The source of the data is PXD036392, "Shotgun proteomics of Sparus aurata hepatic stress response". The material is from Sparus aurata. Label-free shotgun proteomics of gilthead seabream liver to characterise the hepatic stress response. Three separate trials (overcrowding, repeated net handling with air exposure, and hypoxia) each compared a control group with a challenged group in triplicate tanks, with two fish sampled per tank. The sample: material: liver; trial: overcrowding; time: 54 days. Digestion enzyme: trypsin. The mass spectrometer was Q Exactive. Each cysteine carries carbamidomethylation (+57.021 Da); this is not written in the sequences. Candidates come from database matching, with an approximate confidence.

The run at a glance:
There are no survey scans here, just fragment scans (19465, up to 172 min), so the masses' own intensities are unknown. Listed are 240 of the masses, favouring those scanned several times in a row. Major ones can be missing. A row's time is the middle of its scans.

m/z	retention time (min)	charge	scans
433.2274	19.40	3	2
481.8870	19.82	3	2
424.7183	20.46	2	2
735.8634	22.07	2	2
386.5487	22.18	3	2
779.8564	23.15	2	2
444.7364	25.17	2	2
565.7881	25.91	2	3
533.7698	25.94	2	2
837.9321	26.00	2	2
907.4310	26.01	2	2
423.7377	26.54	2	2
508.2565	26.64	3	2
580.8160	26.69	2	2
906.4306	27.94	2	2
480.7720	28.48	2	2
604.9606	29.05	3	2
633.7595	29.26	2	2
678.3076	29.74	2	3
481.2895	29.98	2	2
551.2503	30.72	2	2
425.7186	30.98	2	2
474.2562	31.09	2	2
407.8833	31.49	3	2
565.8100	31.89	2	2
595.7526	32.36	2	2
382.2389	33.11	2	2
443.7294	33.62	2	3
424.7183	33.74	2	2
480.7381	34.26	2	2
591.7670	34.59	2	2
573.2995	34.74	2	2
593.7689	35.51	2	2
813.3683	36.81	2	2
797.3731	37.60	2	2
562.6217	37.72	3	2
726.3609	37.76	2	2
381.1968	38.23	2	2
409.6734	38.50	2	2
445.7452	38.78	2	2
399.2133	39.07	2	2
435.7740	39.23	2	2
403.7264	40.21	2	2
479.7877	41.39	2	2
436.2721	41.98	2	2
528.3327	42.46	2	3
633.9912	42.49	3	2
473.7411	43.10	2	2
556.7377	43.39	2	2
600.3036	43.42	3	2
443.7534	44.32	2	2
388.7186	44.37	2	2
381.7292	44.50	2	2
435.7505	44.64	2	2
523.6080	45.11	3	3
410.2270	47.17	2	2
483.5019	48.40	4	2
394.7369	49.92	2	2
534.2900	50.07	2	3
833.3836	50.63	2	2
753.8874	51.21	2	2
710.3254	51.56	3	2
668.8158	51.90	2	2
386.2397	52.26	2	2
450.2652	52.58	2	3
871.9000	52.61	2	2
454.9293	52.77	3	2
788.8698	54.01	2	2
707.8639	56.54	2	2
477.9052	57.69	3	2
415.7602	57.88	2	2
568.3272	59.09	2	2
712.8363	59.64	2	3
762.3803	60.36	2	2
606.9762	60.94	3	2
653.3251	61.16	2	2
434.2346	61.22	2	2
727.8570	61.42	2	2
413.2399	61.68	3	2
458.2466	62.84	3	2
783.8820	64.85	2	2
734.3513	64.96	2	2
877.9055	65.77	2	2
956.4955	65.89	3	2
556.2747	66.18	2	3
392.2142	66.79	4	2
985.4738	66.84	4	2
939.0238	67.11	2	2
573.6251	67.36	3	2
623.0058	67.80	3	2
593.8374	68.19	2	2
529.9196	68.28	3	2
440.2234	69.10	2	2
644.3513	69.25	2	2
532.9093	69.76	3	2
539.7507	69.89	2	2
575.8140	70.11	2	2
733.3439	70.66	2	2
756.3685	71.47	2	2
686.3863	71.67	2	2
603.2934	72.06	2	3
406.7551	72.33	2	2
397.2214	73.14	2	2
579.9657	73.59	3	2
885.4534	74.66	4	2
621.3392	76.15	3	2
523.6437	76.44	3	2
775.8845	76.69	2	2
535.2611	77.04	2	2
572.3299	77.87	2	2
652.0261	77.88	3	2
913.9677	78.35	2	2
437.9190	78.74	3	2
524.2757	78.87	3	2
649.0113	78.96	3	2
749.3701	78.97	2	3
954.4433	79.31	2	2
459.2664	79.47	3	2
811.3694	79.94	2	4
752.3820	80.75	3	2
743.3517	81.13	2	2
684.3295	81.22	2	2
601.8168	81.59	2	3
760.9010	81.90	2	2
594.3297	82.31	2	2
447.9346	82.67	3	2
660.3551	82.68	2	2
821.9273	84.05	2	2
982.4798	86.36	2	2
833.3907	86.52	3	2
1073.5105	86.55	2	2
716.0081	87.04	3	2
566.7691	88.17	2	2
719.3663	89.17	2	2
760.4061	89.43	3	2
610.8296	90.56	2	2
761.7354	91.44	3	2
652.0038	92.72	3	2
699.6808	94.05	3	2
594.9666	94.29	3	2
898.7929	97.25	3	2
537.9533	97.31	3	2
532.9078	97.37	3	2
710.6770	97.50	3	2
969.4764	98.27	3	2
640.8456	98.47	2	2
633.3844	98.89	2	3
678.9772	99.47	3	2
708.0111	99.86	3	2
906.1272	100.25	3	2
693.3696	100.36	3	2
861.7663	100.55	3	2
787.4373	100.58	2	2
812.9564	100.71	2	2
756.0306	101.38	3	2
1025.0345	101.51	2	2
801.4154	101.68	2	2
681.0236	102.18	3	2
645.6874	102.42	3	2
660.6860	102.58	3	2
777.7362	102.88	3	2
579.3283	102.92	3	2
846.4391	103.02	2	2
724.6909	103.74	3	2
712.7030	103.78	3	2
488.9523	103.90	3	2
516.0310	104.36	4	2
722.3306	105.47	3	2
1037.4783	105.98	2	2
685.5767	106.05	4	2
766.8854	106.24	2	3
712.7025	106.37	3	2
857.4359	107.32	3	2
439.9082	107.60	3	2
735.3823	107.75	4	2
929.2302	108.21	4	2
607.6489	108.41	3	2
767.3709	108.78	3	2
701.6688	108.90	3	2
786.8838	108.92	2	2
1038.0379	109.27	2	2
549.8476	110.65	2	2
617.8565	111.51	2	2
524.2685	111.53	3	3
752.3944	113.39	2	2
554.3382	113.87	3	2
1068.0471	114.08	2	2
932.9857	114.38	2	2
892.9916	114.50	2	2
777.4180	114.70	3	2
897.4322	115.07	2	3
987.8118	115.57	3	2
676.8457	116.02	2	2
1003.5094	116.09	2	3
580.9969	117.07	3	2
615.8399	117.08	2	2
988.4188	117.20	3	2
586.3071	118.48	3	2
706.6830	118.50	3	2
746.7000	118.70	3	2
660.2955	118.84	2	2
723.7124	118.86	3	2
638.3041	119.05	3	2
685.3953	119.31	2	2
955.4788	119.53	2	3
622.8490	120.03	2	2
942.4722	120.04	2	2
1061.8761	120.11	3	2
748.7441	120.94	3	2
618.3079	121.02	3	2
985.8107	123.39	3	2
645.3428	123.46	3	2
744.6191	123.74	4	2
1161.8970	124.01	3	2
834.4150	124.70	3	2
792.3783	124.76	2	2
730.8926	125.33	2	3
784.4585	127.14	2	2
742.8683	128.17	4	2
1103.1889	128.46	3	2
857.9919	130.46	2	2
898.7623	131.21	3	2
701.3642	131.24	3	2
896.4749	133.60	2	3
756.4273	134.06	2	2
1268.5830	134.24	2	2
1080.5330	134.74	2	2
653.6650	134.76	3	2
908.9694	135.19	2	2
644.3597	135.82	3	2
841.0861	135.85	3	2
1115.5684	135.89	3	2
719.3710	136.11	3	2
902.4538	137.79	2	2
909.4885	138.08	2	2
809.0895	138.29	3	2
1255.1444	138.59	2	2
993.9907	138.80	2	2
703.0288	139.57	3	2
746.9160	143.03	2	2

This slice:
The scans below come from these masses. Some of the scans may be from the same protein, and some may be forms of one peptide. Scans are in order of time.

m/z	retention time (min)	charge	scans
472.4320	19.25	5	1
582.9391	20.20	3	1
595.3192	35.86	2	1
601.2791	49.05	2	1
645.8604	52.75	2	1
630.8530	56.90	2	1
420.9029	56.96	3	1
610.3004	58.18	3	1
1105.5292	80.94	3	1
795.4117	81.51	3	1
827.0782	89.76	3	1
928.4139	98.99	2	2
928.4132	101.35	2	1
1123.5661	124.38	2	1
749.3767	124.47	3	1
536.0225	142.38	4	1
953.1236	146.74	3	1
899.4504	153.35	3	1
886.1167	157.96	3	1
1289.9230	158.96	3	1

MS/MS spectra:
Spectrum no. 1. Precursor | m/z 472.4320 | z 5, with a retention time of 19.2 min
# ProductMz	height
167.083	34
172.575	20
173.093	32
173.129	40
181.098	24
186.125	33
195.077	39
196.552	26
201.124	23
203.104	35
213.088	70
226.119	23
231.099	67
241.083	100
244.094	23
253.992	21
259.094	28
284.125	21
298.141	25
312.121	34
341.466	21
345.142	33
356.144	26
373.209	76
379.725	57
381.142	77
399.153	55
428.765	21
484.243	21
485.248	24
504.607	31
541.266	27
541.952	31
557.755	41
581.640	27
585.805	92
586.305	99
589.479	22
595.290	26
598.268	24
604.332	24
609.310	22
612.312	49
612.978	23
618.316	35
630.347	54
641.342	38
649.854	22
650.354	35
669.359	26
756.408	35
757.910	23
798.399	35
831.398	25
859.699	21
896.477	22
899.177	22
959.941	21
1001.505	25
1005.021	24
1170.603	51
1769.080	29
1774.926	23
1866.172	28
Labelled peaks: 241.083 b2-H2O, 586.305 y10 2+ iso1, 585.805 y10 2+, 373.209 y3, 231.099 a2, 379.725 y6 2+, 399.153 b4-H2O, 630.347 y5, 1170.603 y10, 641.342 y11-NH3 2+, 756.408 y13 2+, 312.121 b3-H2O, 345.142 internal TEN, 504.607 y13 3+, 259.094 b2, 541.266 internal PAEDK, 356.144 internal EPE, 669.359 internal PAEDKK, 298.141 internal PAE, 649.854 y11 2+, 484.243 y4-H2O
Sequences that fit: {"EEASAETENVKPAEDKKEPEK": 0.90}

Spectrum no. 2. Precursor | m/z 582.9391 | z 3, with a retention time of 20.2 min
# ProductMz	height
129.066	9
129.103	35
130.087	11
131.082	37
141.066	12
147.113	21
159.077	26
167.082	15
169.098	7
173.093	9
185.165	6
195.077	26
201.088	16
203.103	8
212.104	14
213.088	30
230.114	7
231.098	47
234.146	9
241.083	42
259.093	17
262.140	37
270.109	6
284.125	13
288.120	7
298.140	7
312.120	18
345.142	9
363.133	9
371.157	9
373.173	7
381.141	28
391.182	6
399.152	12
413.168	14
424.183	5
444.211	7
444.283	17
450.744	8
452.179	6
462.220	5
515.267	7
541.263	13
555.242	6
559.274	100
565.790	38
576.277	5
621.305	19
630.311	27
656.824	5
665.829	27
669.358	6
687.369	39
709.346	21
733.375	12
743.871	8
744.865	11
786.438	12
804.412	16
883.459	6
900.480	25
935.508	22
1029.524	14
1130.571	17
Against scan 1, the neutral mass is about 611.33 Da lighter. Recurring here: that scan's b2. Moved by the same mass, divided by the ion's charge: that scan's y10 to 559.274 (y5 here), y13 2+ to 450.744 (y8 2+ here).
Labelled peaks: 559.274 y5, 231.098 a2, 241.083 b2-H2O, 687.369 y6, 565.790 y10 2+, 131.082 internal AS-CO, 262.140 y2, 129.103 y1-H2O, 665.829 y12 2+, 630.311 y11 2+, 159.077 internal AS, 900.480 y8, 709.346 y13 2+, 147.113 y1, 621.305 y11-H2O 2+, 312.120 b3-H2O, 259.093 b2, 1130.571 y10, 201.088 internal EA, 413.168 internal PAED, 212.104 internal ASA-H2O, 1029.524 y9, 541.263 y5-H2O, 399.152 b4-H2O, 786.438 y7, 141.066 internal AS-H2O, 130.087 y1-NH3, 744.865 y14 2+, 345.142 internal TEN, 173.093 internal EA-CO, 450.744 y8 2+, 515.267 y9 2+, 230.114 internal ASA, 288.120 internal EAS, 169.098 internal PA, 298.140 internal PAE, 373.173 y3-H2O, 444.211 y4-H2O, 669.358 y6-H2O, 391.182 y3, 270.109 internal EAS-H2O, 883.459 y8-NH3, 462.220 y4, 656.824 y12-H2O 2+
Sequences that fit: {"EEASAETENVKPAEDK": 0.99}

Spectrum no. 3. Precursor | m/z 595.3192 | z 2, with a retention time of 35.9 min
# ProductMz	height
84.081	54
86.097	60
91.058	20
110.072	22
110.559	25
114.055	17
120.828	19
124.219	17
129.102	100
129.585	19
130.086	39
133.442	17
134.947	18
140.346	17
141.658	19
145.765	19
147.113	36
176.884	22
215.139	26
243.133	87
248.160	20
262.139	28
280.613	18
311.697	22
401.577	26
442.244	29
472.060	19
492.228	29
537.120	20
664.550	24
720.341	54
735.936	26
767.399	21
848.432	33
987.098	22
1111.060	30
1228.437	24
Labelled peaks: 129.102 y1-H2O, 243.133 b2, 86.097 L/I immonium, 720.341 y6, 84.081 K-NH3 immonium, 130.086 y1-NH3, 147.113 y1, 848.432 y7, 492.228 y4, 262.139 y2, 215.139 a2
Sequences that fit: {"LEVKLDTEDK": 0.99}

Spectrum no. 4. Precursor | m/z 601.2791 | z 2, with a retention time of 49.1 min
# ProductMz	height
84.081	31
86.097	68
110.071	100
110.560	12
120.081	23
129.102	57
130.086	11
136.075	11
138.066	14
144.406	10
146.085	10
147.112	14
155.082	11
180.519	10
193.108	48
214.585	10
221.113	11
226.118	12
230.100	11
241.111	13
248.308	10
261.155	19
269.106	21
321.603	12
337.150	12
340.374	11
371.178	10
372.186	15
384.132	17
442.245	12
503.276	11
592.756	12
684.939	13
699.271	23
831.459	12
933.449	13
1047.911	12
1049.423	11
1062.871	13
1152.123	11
Labelled peaks: 110.071 H immonium, 86.097 L/I immonium, 129.102 y1-H2O, 84.081 K-NH3 immonium, 699.271 b6, 269.106 b2, 261.155 y2, 384.132 b3, 372.186 y3-H2O, 147.112 y1, 241.111 a2, 933.449 y8, 503.276 y4, 130.086 y1-NH3
Sequences that fit: {"HMDLSDLENK": 0.99}

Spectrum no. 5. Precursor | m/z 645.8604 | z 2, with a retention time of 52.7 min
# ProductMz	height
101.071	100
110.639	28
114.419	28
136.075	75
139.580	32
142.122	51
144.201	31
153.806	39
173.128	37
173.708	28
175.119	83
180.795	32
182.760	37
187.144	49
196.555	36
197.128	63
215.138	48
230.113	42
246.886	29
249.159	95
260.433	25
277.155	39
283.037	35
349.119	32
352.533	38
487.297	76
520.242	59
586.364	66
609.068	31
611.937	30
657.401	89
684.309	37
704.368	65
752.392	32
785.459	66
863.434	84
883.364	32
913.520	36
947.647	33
Labelled peaks: 101.071 Q immonium, 249.159 a2, 657.401 y6, 175.119 y1, 487.297 y4, 136.075 Y immonium, 785.459 y7, 586.364 y5, 277.155 b2, 913.520 y8
Sequences that fit: {"YLTQQAVALQR": 0.99}

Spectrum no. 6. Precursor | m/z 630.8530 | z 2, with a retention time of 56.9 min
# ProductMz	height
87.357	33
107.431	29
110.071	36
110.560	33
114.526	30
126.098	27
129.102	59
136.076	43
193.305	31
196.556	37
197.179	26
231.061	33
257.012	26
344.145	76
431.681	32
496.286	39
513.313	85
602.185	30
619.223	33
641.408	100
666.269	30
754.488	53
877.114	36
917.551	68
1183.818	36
Labelled peaks: 641.408 y5, 513.313 y4, 344.145 b3, 917.551 y7, 754.488 y6, 136.076 Y immonium, 496.286 y4-NH3, 231.061 b2
Sequences that fit: {"DDLYLKPIQR": 0.99}

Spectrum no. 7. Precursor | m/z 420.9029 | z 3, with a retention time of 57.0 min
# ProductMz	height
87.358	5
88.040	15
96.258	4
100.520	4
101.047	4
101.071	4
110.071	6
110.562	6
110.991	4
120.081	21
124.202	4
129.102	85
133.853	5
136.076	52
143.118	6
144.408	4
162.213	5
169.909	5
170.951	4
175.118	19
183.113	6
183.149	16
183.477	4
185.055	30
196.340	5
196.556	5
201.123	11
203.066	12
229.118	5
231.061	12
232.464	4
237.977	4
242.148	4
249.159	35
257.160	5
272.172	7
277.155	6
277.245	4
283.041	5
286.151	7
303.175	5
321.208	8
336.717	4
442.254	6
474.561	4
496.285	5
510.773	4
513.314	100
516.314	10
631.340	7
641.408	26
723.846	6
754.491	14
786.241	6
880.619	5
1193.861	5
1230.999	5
The same neutral mass as scan 6, at another charge and at about the same time. The peaks in common include that scan's b2, y4, y5 and y6.
Labelled peaks: 513.314 y4, 136.076 Y immonium, 249.159 internal LY-CO, 641.408 y5, 175.118 y1, 88.040 a1, 754.491 y6, 203.066 a2, 231.061 b2, 201.123 internal DL-CO, 321.208 y5 2+, 286.151 y2-NH3, 277.155 internal LY, 496.285 y4-NH3, 257.160 y4 2+, 229.118 internal DL, 303.175 y2, 242.148 internal IQ, 101.071 Q immonium
Sequences that fit: {"DDLYLKPIQR": 0.99}

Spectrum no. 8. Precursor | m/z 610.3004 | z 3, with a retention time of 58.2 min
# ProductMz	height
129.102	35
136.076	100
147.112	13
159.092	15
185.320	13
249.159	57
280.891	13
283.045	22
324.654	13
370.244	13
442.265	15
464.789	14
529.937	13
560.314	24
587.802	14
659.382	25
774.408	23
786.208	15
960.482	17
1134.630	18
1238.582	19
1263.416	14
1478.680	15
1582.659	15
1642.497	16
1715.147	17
Labelled peaks: 136.076 Y immonium, 249.159 a2, 129.102 y1-H2O, 659.382 y6, 560.314 y5, 774.408 y7, 1238.582 y10, 960.482 y8, 159.092 W immonium, 147.112 y1
Sequences that fit: {"YLADKYDWDVGEARK": 0.90}

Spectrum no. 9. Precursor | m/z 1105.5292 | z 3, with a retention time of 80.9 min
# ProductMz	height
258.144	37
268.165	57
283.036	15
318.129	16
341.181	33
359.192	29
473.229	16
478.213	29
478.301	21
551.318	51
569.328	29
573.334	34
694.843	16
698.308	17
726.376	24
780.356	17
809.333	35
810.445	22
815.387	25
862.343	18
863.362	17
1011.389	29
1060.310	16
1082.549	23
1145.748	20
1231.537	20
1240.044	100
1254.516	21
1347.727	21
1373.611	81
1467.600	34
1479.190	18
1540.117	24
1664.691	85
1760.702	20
Labelled peaks: 1240.044 y24 2+, 1664.691 y15, 1373.611 y27 2+, 268.165 internal PAV, 551.318 b6-H2O, 258.144 b3, 809.333 y7, 341.181 b4-H2O, 478.213 y4, 359.192 b4, 569.328 b6, 1011.389 y9, 1254.516 y11, 478.301 internal PIPAV, 1231.537 y24-NH3 2+
Sequences that fit: {"TVGTPIPAVPGSTNTGTVPTPDKDSDAMETDDK": 0.90}

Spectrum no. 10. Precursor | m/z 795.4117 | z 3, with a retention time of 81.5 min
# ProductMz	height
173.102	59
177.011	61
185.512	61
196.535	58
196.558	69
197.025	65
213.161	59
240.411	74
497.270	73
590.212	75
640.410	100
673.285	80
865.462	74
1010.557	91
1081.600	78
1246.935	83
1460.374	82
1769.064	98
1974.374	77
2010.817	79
Labelled peaks: 640.410 b6, 1010.557 b10, 1081.600 b11, 497.270 b10-NH3 2+
Sequences that fit: {"RVIISAPSADAPMFVM[Oxidation]GVNHQK": 0.35, "RVIISAPSADAPM[Oxidation]FVMGVNHQK": 0.25}

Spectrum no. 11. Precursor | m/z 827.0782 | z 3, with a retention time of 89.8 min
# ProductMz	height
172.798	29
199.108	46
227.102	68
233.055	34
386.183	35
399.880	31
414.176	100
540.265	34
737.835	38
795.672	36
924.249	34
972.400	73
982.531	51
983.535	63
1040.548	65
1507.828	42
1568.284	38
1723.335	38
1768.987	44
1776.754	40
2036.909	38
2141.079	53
Labelled peaks: 414.176 b3, 972.400 b9, 1040.548 y9, 1507.828 y14, 386.183 a3
Sequences that fit: {"[Acetyl]-AYHAGTAEEPSALVHNISSNIQK": 0.60}

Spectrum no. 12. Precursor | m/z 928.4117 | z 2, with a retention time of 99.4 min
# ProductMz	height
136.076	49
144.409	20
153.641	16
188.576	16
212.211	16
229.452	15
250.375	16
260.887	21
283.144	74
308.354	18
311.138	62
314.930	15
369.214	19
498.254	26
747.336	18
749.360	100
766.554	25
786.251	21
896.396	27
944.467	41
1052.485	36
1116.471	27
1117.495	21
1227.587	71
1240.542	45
Labelled peaks: 749.360 y7, 283.144 a2, 311.138 b2, 136.076 Y immonium, 1240.542 y12-CH4SO, 1052.485 y10-CH4SO, 896.396 y8, 1116.471 y10
Sequences that fit: {"YFIQGMGYM[Oxidation]PSASMTR": 0.90}

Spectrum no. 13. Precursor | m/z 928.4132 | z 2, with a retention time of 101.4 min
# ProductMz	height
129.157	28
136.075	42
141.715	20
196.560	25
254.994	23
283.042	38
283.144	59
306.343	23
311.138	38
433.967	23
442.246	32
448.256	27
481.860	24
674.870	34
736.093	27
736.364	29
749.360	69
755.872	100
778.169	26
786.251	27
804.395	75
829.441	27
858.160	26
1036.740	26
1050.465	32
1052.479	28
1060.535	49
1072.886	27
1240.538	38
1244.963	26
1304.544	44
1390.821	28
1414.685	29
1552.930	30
Labelled peaks: 749.360 y7, 283.144 a2, 1304.544 y12, 136.075 Y immonium, 1240.538 y12-CH4SO, 311.138 b2
Sequences that fit: {"YFIQGM[Oxidation]GYMPSASMTR": 0.30, "YFIQGMGYM[Oxidation]PSASMTR": 0.25}

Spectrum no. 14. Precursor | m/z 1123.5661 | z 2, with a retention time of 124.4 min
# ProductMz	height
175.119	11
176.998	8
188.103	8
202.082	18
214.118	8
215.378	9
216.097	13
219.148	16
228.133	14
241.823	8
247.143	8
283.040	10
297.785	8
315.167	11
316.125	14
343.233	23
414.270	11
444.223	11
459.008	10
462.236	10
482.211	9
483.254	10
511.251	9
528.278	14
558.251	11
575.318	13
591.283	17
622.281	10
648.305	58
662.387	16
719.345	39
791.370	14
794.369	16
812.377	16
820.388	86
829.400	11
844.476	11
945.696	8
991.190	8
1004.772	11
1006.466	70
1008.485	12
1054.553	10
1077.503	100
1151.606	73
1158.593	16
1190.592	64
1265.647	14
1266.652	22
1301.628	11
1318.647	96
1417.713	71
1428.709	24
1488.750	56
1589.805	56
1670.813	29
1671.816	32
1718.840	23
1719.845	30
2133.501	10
Labelled peaks: 1077.503 y10, 1318.647 y12, 820.388 y8, 1151.606 b11-H2O, 1417.713 y13, 1006.466 y9, 1190.592 y11, 648.305 y6, 1488.750 y14, 1589.805 y15, 719.345 y7, 1719.845 y16 iso1, 1718.840 y16, 202.082 internal NS, 591.283 y5, 812.377 b8-NH3, 228.133 internal NL, 316.125 internal NSN, 528.278 b5, 216.097 internal NT, 1008.485 y19-NH3 2+, 1301.628 y12-NH3, 315.167 internal SNL, 175.119 y1, 829.400 b8, 511.251 b5-NH3, 188.103 internal NT-CO, 214.118 b2
Sequences that fit: {"VNSNLETAVQLAWTAGSNNTR": 0.99}

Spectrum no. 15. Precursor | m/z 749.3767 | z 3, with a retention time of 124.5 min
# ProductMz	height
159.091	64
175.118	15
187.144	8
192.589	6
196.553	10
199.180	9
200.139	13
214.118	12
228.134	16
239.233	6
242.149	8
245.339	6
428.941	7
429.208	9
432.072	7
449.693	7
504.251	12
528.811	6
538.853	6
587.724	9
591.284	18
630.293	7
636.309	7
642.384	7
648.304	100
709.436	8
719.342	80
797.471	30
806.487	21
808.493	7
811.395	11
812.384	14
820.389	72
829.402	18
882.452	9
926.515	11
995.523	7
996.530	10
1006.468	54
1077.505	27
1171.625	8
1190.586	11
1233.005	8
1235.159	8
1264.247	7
The same neutral mass as scan 14, at another charge and at about the same time. The peaks in common include scan 14's y1, y5, y6, y7, y8, y9, y10 and y11.
Labelled peaks: 648.304 y6, 719.342 y7, 820.389 y8, 159.091 W immonium, 1006.468 y9, 1077.505 y10, 829.402 b8, 591.284 y5, 228.134 internal NL, 175.118 y1, 812.384 b8-NH3, 200.139 internal NL-CO, 504.251 y4, 214.118 b2, 1190.586 y11, 811.395 b8-H2O, 429.208 internal NSNL, 242.149 internal QL, 630.293 y6-H2O
Sequences that fit: {"VNSNLETAVQLAWTAGSNNTR": 0.99}

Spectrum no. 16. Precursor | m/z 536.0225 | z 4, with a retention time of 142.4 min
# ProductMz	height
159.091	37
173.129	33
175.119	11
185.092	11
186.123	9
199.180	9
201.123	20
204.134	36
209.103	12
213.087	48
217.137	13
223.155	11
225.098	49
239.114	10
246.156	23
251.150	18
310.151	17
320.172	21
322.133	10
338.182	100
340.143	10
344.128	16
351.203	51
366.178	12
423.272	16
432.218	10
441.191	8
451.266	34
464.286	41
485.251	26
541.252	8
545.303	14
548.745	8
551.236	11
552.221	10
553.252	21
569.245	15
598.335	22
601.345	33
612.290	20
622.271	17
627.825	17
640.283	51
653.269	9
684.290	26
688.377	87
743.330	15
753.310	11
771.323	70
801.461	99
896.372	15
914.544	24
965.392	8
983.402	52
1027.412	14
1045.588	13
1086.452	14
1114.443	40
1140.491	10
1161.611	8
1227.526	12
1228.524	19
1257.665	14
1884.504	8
Labelled peaks: 338.182 internal ISH, 801.461 y7, 688.377 y6, 351.203 y3, 464.286 y4, 159.091 W immonium, 204.134 y2, 451.266 internal IISH, 601.345 y5, 173.129 a2, 485.251 internal SHLF, 914.544 y8, 320.172 internal ISH-H2O, 201.123 b2, 310.151 internal THA, 344.128 internal MPD, 1257.665 y11, 1045.588 y9, 1227.526 b11, 340.143 internal HAM, 186.123 y2-H2O, 441.191 internal THAM, 548.745 b10 2+
Sequences that fit: {"ISGWTHAMPDMIISHLFGK": 0.99}

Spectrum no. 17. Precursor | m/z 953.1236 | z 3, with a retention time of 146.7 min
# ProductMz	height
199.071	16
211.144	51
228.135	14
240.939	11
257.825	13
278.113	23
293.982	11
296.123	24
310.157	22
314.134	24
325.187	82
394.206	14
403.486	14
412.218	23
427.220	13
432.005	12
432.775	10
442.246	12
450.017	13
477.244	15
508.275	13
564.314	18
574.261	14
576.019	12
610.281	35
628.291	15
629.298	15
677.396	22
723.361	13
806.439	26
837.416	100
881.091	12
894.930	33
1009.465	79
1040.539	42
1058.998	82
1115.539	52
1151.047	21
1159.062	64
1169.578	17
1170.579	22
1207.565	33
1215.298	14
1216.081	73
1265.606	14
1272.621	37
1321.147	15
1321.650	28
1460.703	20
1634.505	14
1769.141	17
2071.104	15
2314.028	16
Labelled peaks: 837.416 y13 2+, 325.187 internal PLN, 1058.998 y17 2+, 1009.465 y16 2+, 1216.081 y20 2+, 1159.062 y19 2+, 1115.539 y18 2+, 211.144 internal PL, 1040.539 y8, 1272.621 y21 2+, 610.281 b6-H2O, 894.930 y14 2+, 1207.565 y20-NH3 2+, 1321.650 y22 2+ iso1, 806.439 y6, 314.134 b3, 296.123 b3-H2O, 412.218 internal SPLN, 677.396 y5, 1170.579 y9 iso1, 1460.703 y11, 564.314 y4, 1169.578 y9, 199.071 b2-H2O, 1321.147 y22 2+, 628.291 b6, 228.135 internal LN, 427.220 b4, 723.361 b7-H2O
Sequences that fit: {"[Acetyl]-SSPLNSLVNDDGRYQESFELFLER": 0.99}

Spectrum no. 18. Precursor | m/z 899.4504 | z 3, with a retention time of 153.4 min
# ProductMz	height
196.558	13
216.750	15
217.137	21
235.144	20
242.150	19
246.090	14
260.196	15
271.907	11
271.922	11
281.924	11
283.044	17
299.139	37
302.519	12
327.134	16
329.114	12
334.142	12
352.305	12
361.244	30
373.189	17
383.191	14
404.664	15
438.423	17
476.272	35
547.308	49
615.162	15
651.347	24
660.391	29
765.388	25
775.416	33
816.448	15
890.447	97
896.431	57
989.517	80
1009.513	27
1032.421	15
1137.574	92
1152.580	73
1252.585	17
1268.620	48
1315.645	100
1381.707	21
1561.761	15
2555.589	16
Labelled peaks: 1315.645 y11, 890.447 y8, 1137.574 b9, 989.517 y9, 1152.580 y10, 896.431 b7, 547.308 y5, 1268.620 b10, 299.139 internal YY-CO, 476.272 y4, 775.416 y7, 361.244 y3, 660.391 y6, 1009.513 b8, 765.388 b6, 651.347 b5, 1381.707 b11, 242.150 internal IQ, 373.189 b3-H2O, 327.134 internal YY, 260.196 y2, 246.090 internal NM
Sequences that fit: {"KFDFINMIQMIYYVDDLADTIK": 0.99}

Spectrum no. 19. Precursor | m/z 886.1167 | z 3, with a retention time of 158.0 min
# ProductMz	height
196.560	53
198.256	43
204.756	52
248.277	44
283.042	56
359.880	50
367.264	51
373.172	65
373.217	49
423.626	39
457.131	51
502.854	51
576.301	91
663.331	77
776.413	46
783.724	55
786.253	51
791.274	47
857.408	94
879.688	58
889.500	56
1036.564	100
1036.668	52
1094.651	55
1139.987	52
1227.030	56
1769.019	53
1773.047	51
Labelled peaks: 1036.564 y9, 857.408 b8, 576.301 y5, 663.331 y6, 373.172 y3-NH3, 889.500 y8, 776.413 y7
Sequences that fit: {"GPIEEMSLPLYFGWFLLSSVQDK": 0.90}

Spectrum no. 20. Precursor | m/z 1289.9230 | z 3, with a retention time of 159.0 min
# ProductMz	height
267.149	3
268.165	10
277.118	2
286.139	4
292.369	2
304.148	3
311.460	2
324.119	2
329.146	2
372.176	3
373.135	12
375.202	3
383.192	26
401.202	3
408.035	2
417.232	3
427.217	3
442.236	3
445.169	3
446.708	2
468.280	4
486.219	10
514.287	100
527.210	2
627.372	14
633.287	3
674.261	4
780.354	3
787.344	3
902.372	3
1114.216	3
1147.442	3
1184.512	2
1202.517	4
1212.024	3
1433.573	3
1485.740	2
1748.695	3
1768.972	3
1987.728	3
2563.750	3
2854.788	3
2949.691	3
Labelled peaks: 514.287 y5, 383.192 internal PLGD, 627.372 y6, 373.135 internal NEE, 268.165 internal PLG, 486.219 internal INEE, 674.261 b7, 1202.517 b12, 286.139 y3-H2O, 417.232 y4, 372.176 internal EEI, 304.148 y3, 902.372 b9, 375.202 internal FIN, 787.344 b8, 445.169 internal WEE, 527.210 b6-H2O, 1184.512 b12-H2O, 277.118 internal EF, 329.146 b4
Sequences that fit: {"GGVDTDELDSNVDDWEEETIEFFINEEIIPLGDL": 0.90}

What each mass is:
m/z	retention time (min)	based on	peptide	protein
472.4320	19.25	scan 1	EEASAETENVKPAEDKKEPEK	cnp
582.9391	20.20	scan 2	EEASAETENVKPAEDK	cnp
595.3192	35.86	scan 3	LEVKLDTEDK	EEF2
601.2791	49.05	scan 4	HMDLSDLENK	GCAT
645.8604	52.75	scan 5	YLTQQAVALQR	CLUH
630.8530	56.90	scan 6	DDLYLKPIQR	EEF2
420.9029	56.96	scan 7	DDLYLKPIQR	EEF2
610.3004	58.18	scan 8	YLADKYDWDVGEARK	EEF2
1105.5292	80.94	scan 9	TVGTPIPAVPGSTNTGTVPTPDKDSDAMETDDK	PSMD1
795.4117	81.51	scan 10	RVIISAPSADAPMFVM[Oxidation]GVNHQK (only a guess)	GAPDH, if the peptide is right
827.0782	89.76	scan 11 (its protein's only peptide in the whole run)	[Acetyl]-AYHAGTAEEPSALVHNISSNIQK (uncertain)	STX7, if the peptide is right (rests on one peptide)
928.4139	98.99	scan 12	YFIQGMGYM[Oxidation]PSASMTR	NDRG1
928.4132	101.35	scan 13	YFIQGM[Oxidation]GYMPSASMTR (only a guess)	NDRG1, if the peptide is right
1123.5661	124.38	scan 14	VNSNLETAVQLAWTAGSNNTR	vdac3
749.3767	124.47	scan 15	VNSNLETAVQLAWTAGSNNTR	vdac3
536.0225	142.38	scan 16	ISGWTHAMPDMIISHLFGK	NDRG1
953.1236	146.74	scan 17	[Acetyl]-SSPLNSLVNDDGRYQESFELFLER	hnmt
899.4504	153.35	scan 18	KFDFINMIQMIYYVDDLADTIK	hnmt
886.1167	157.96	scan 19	GPIEEMSLPLYFGWFLLSSVQDK	cnp
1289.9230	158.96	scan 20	GGVDTDELDSNVDDWEEETIEFFINEEIIPLGDL	EIF3B

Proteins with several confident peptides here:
- Scans 1, 2 and 19: 3 peptides of 2',3'-cyclic-nucleotide 3'-phosphodiesterase (cnp, A0A671XM69). These scans cover residues 286-306 and 495-517 of its 734 residues.
- Scans 3, 6, 7 and 8: 3 peptides of Elongation factor 2 (EEF2, A0A671UK57). These scans cover residues 321-330, 442-451 and 636-650 of its 860 residues.
- Scans 12 and 16: 2 peptides of N-myc downstream regulated 1a (NDRG1, A0A671YEM3). These scans cover residues 177-195 and 304-319 of its 397 residues. Scan 13 may belong here too.
- Scans 17 and 18: 2 peptides of Histamine N-methyltransferase (hnmt, A0A671XNE4). These scans cover residues 2-25 and 383-404 of its 539 residues.